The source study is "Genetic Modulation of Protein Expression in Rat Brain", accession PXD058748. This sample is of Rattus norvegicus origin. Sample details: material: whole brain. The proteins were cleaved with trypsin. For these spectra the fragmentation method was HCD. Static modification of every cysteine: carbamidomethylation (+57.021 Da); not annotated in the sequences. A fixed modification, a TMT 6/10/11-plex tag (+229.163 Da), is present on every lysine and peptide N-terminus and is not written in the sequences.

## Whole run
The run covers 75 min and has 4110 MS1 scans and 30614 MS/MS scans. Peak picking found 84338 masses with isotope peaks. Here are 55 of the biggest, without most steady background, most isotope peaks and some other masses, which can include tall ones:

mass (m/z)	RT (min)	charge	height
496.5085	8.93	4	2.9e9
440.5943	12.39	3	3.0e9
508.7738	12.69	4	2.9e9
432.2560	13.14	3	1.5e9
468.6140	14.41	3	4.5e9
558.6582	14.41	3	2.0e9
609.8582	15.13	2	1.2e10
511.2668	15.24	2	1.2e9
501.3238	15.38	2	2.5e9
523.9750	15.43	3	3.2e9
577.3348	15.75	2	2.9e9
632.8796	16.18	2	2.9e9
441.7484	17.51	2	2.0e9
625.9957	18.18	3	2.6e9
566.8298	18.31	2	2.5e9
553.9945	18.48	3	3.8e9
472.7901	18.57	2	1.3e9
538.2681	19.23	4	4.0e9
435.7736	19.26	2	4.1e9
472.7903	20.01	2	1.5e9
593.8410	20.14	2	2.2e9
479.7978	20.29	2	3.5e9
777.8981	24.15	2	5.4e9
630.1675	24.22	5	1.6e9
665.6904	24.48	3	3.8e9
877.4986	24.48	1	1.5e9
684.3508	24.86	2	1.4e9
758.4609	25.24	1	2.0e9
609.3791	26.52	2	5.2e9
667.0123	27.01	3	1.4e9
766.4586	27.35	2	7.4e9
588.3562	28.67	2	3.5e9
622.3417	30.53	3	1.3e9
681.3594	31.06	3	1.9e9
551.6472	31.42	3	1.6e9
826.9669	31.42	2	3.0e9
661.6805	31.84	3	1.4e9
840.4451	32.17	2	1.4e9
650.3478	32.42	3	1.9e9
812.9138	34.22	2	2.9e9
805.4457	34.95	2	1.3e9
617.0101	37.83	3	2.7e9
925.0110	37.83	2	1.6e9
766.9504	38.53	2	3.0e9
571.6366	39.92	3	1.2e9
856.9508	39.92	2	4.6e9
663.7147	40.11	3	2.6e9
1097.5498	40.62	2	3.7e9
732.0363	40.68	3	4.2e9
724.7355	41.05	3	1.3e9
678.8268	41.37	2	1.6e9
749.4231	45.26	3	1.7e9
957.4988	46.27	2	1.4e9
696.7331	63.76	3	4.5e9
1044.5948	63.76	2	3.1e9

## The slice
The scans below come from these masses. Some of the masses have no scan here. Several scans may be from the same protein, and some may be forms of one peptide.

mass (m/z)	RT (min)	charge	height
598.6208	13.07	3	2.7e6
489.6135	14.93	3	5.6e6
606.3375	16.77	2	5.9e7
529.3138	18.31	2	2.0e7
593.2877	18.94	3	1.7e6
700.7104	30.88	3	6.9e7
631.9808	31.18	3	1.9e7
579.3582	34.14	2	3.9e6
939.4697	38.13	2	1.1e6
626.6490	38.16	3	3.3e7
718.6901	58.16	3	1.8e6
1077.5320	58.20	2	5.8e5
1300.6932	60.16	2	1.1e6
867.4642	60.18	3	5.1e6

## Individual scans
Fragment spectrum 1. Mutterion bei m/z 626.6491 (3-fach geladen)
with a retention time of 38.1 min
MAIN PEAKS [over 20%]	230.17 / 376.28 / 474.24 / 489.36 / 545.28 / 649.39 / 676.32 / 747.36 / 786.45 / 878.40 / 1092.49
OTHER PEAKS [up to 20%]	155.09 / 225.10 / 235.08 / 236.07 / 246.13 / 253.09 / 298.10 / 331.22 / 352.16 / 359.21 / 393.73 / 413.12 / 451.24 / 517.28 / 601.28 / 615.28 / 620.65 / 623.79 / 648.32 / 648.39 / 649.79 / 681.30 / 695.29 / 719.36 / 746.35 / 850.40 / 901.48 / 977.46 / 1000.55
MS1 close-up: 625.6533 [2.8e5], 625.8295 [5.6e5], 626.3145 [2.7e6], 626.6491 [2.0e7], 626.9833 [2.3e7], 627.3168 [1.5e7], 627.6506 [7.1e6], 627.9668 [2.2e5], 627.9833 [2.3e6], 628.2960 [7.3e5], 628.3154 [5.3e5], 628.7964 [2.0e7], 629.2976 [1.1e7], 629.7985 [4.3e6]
Candidate: EDAMAMVDHCLK [almost certain]
Source protein: Matrin-3 (Matr3, P43244)
Fragment matches:
y1	376.28
y2	489.36
y3	649.39
y4	786.45
y4^2	393.73
y5	901.48
y5^2	451.24
y6	1000.55
b1	359.21
b2	474.24
b3	545.28
b4	676.32
b5	747.36
b6	878.40
b7	977.46
b8	1092.49
b9^2	615.28
b10^2	695.29
a1	331.22
a3	517.28
a4	648.32
a5	719.36
a6	850.40
precursor-18^3	620.65
internal DH-28	225.10
internal DH	253.09
internal HC	298.10
internal VDH	352.16
internal DHC	413.12
tag ion	230.17

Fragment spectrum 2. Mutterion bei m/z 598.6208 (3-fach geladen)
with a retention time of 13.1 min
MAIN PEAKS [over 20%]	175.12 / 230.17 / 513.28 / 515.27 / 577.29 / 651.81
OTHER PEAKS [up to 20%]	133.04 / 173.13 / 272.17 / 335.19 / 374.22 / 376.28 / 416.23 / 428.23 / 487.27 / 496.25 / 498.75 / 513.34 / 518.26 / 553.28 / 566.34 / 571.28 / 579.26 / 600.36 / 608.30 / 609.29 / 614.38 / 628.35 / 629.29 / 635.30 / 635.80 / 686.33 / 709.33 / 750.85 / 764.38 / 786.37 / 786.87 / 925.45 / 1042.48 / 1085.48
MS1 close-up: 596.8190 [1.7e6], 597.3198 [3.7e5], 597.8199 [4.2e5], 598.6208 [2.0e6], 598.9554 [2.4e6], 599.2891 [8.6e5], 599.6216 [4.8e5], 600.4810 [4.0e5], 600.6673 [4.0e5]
Candidate: M(+15.99)DSICGSERPGPSR [almost certain]
Source protein: 17S U2 SnRNP complex component HTATSF1 (Htatsf1, A6KSQ2)
Fragment matches:
y1	175.12
y4	416.23
y5	513.28
y6^2	335.19
y11^2	608.30
y12^2	651.81
y13^2	709.33
b3	579.26
y5-17	496.25
y9-17	925.45
y10-17	1085.48
b2-64	428.23
b3-64	515.27
b4-64	628.35
precursor-64^3	577.29
C(cam) immonium	133.04
tag ion	230.17

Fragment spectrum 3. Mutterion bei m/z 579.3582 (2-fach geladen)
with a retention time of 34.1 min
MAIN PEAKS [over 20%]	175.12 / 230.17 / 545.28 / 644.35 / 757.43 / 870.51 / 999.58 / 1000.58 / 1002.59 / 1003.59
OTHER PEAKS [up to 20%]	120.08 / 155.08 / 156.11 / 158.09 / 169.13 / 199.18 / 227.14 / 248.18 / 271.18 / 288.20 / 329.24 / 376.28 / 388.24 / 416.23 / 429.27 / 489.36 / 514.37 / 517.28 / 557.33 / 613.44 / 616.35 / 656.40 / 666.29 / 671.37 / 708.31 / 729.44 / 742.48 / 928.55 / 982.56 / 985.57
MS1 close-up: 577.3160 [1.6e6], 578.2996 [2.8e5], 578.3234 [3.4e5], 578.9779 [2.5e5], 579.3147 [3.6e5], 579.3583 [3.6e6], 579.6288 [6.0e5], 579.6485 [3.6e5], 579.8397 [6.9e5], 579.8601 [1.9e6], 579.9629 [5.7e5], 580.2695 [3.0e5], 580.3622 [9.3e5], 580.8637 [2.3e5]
Candidate: GEEVLILR [almost certain]
Source protein: Non-homologous end-joining factor 1 (Nhej1, Q6AYI4)
Fragment matches:
y1	175.12
y2	288.20
y4	514.37
y5	613.44
y6	742.48
b2	416.23
b3	545.28
b4	644.35
b5	757.43
b6	870.51
y1-17	158.09
y2-17	271.18
a2	388.24
a3	517.28
a4	616.35
a5	729.44
tag ion	230.17

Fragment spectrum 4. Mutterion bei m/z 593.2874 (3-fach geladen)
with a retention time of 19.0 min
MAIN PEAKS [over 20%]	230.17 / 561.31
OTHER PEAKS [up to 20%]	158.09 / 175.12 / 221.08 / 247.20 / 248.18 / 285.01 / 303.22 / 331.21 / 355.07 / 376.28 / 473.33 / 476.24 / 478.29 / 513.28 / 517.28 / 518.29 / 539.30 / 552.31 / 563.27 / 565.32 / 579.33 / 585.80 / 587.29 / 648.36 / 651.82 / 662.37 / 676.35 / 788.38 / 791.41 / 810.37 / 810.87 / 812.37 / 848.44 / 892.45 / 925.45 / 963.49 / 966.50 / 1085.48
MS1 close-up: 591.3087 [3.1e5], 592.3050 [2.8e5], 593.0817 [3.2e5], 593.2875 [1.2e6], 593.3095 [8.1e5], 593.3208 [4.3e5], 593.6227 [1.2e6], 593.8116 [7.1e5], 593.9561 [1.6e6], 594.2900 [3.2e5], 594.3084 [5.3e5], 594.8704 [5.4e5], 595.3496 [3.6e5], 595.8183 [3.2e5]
Relative to scan 2, the neutral mass is about 16.00 Da lighter. Recurring here: scan 2's y1, y5 and y12^2. Moved by the same mass: that scan's b3 to 563.27.
Candidate: MDSICGSERPGPSR [highly likely]
Source protein: 17S U2 SnRNP complex component HTATSF1 (Htatsf1, A6KSQ2)
Fragment matches:
y1	175.12
y5	513.28
y12^2	651.82
b2	476.24
b3	563.27
b4	676.35
y1-17	158.09
y9-17	925.45
y10-17	1085.48
a4	648.36
precursor-18^3	587.29
tag ion	230.17

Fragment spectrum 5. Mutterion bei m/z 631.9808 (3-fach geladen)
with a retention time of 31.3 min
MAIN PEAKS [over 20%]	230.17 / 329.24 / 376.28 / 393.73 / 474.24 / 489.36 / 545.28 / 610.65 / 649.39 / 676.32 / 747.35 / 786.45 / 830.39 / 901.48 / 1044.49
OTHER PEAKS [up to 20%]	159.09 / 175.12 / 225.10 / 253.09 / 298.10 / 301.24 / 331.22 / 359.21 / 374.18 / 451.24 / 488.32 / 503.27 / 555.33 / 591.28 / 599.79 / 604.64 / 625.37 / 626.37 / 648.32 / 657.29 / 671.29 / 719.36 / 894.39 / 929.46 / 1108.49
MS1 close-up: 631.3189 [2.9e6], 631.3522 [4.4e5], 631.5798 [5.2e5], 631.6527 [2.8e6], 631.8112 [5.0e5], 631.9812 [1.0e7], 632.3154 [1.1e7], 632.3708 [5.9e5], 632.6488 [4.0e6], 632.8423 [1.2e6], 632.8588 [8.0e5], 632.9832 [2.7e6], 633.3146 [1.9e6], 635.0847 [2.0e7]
Against scan 1, this peptide measures about 16.00 Da heavier. Shared peaks include that scan's b5, y1, y2, y3, y4, y4^2, y5 and y5^2. Shifted by that mass: scan 1's b6 to 894.39, b8 to 1108.49.
Candidate: EDAMAM(+15.99)VDHCLK [almost certain]
Source protein: Matrin-3 (Matr3, P43244)
Fragment matches:
y1	376.28
y2	489.36
y3	649.39
y4	786.45
y4^2	393.73
y5	901.48
y5^2	451.24
b1	359.21
b2	474.24
b3	545.28
b4	676.32
b5	747.35
b6	894.39
b8	1108.49
b6-64	830.39
b7-64	929.46
b8-64	1044.49
a1	331.22
a4	648.32
a5	719.36
precursor-64^3	610.65
internal DH-28	225.10
internal DH	253.09
internal HC	298.10
tag ion	230.17

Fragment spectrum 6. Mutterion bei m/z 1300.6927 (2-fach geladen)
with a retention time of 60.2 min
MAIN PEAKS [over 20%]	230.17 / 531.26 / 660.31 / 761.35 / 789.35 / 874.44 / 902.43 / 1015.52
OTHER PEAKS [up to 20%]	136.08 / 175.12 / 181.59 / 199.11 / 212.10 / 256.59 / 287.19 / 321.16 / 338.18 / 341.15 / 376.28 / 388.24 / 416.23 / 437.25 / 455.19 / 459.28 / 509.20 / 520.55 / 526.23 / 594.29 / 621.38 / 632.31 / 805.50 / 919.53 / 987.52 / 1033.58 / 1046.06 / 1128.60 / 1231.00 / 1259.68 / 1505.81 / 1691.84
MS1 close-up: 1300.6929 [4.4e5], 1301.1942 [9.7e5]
Candidate: GEDEELLIVNPENNALALVYR [almost certain]
Source protein: Prolyl 3-hydroxylase OGFOD1 (Ogfod1, A0ABK0M6J4)
Fragment matches:
y1	175.12
y2	338.18
y3	437.25
y5	621.38
y7	805.50
y8	919.53
y9	1033.58
y11	1259.68
b1	287.19
b2	416.23
b3	531.26
b4	660.31
b5	789.35
b6	902.43
b7	1015.52
b8	1128.60
y2-17	321.16
a2	388.24
a4	632.31
a5	761.35
a6	874.44
a7	987.52
internal NP	212.10
internal NPE	341.15
internal NPEN	455.19
internal PENNA	526.23
Y immonium	136.08
tag ion	230.17

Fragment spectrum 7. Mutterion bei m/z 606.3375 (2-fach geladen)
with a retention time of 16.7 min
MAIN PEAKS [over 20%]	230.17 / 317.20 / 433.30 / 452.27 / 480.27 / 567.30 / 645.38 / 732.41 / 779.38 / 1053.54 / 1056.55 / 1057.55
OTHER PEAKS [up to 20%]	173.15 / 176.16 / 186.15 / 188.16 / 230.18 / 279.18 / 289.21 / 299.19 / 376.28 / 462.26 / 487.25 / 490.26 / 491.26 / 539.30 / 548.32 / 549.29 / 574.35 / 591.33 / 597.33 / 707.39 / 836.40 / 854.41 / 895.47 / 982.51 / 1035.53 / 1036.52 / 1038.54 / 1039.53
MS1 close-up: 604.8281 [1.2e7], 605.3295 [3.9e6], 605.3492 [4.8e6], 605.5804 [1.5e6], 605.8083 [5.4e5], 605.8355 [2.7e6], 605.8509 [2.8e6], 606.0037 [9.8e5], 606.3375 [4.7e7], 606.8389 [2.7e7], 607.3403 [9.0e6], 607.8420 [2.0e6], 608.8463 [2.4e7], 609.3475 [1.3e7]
Candidate: SYSPDGK [almost certain]
Source protein: Matrin-3 (Matr3, P43244)
Fragment matches:
y1	376.28
y2	433.30
y3	548.32
y4	645.38
y5	732.41
y6	895.47
b1	317.20
b2	480.27
b3	567.30
b5	779.38
b6	836.40
b2-18	462.26
b3-18	549.29
a1	289.21
a2	452.27
a3	539.30
precursor-18^2	597.33
tag ion	230.17

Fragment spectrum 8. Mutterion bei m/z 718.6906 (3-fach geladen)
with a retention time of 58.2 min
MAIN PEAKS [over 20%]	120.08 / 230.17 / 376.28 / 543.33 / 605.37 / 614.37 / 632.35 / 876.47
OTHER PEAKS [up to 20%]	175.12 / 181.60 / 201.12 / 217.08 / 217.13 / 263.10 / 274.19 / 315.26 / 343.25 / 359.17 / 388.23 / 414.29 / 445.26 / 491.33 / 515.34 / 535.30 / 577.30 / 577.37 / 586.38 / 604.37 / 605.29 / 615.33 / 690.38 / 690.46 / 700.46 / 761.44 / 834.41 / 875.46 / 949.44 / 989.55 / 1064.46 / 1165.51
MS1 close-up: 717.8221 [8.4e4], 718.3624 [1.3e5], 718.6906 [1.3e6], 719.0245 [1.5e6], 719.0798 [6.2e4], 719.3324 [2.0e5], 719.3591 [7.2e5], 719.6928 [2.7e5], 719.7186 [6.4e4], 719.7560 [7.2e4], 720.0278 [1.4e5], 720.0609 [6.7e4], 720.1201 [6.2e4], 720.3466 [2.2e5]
Candidate: LAEAFDITDDSDPFNVR [almost certain]
Source protein: Nuclear transcription factor, X-box binding 1 (Nfx1, A0ABK0M1C8)
Fragment matches:
y1	175.12
y2	274.19
y3	388.23
y4	535.30
y5	632.35
y7	834.41
y8	949.44
y9	1064.46
y10	1165.51
b1	343.25
b2	414.29
b3	543.33
b4	614.37
b5	761.44
b6	876.47
b7	989.55
y5-17	615.33
a1	315.26
a3	515.34
a4	586.38
internal TD	217.08
internal FD	263.10
internal PFN	359.17
F immonium	120.08
tag ion	230.17

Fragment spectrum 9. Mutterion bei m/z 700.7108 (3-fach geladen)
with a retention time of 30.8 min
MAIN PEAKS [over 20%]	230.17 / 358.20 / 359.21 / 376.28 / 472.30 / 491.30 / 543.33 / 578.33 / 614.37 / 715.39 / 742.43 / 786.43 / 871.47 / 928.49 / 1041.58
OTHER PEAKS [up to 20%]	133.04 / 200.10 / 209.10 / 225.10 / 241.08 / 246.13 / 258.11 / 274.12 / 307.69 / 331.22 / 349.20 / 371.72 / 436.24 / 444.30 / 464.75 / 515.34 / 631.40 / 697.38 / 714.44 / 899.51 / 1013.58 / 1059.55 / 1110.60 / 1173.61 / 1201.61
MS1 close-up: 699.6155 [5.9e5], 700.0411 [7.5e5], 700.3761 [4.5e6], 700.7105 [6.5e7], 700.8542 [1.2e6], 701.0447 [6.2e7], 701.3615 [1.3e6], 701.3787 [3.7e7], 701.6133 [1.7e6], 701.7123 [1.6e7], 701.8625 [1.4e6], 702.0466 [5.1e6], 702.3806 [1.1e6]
Candidate: ELAAQEGLCIAHSDK [almost certain]
Source protein: Metabotropic glutamate receptor 1 (Grm1, P23385)
Fragment matches:
y1	376.28
y2	491.30
y3	578.33
y4	715.39
y4^2	358.20
y5	786.43
y6	899.51
y7	1059.55
b1	359.21
b2	472.30
b3	543.33
b4	614.37
b5	742.43
b6	871.47
b7	928.49
b8	1041.58
b9	1201.61
y4-18	697.38
y4-18^2	349.20
a1	331.22
a2	444.30
a3	515.34
a5	714.44
a8	1013.58
a9	1173.61
internal AQ	200.10
internal AH	209.10
internal HS	225.10
internal LC-28	246.13
internal QE	258.11
internal LC	274.12
C(cam) immonium	133.04
tag ion	230.17

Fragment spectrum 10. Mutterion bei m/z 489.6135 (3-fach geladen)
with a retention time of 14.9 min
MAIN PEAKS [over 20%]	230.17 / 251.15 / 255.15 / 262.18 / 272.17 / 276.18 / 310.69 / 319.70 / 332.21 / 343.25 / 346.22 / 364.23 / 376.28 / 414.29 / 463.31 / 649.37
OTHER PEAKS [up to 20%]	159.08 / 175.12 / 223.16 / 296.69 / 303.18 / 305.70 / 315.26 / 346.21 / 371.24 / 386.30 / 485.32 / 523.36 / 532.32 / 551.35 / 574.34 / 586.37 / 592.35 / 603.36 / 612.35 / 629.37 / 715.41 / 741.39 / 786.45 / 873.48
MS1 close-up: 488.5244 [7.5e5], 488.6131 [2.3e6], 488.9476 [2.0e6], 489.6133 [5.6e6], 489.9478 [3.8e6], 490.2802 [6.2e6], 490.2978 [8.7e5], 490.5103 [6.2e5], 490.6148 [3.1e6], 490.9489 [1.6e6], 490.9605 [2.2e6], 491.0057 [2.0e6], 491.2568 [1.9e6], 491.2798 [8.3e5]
Candidate: IASQAEFDK [about even]
Source protein: Acyl-CoA-binding protein (LOC102553848, A0A8I5ZVX8), if the peptide is right
Fragment matches:
y1	376.28
b1	343.25
b2	414.29
a1	315.26
a2	386.30
tag ion	230.17

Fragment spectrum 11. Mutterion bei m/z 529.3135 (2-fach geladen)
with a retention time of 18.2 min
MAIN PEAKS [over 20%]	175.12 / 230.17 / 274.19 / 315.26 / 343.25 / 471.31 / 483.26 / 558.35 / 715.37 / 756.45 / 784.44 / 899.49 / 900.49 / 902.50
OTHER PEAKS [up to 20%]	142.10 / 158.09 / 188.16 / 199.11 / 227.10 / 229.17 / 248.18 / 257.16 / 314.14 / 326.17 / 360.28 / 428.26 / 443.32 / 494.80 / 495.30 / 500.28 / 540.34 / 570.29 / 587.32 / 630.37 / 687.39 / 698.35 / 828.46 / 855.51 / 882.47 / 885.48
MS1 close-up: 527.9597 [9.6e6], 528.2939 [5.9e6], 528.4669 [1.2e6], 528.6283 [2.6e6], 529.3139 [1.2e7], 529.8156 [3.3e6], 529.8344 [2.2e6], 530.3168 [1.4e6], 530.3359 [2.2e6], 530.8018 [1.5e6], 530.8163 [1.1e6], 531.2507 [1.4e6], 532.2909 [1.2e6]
Candidate: LQSPEVR [almost certain]
Source protein: Metabotropic glutamate receptor 1 (Grm1, P23385) (or a close relative)
Fragment matches:
y1	175.12
y2	274.19
y4	500.28
y5	587.32
y6	715.37
b1	343.25
b2	471.31
b3	558.35
b5	784.44
y1-17	158.09
y2-17	257.16
y4-17	483.26
y5-17	570.29
y6-17	698.35
b3-18	540.34
a1	315.26
a2	443.32
a5	756.45
internal PE-28	199.11
internal PE	227.10
internal SPE	314.14
internal PEV	326.17
tag ion	230.17

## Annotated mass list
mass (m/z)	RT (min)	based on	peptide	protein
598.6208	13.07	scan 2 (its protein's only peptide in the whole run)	M(+15.99)DSICGSERPGPSR	Htatsf1 (rests on one peptide)
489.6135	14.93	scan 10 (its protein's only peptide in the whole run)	IASQAEFDK (uncertain)	Acyl-CoA-binding protein (A0A8I5ZVX8), if the peptide is right (rests on one peptide)
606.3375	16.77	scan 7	SYSPDGK	Matr3
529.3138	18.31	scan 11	LQSPEVR	Grm1 (or a close relative)
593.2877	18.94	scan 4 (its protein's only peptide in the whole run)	MDSICGSERPGPSR	Htatsf1 (rests on one peptide)
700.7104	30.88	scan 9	ELAAQEGLCIAHSDK	Grm1
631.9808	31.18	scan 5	EDAMAM(+15.99)VDHCLK	Matr3
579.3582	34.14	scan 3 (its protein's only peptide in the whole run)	GEEVLILR	Nhej1 (rests on one peptide)
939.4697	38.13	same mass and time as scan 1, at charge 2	EDAMAMVDHCLK	Matr3
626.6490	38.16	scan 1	EDAMAMVDHCLK	Matr3
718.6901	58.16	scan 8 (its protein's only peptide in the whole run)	LAEAFDITDDSDPFNVR	Nfx1 (rests on one peptide)
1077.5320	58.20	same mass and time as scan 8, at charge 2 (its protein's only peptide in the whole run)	LAEAFDITDDSDPFNVR	Nfx1 (rests on one peptide)
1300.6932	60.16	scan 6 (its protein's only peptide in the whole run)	GEDEELLIVNPENNALALVYR	Ogfod1 (rests on one peptide)
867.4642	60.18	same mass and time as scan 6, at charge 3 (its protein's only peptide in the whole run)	GEDEELLIVNPENNALALVYR	Ogfod1 (rests on one peptide)

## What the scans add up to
- Scans 1, 5 and 7: 2 peptides of Matrin-3 (Matr3, P43244). These scans cover residues 543-554 and 596-602 of its 845 residues.
- Scans 9 and 11: 2 peptides of Metabotropic glutamate receptor 1 (Grm1, P23385). These scans cover residues 246-260 and 342-348 of its 1199 residues. 1 of the peptides could also come from a close relative.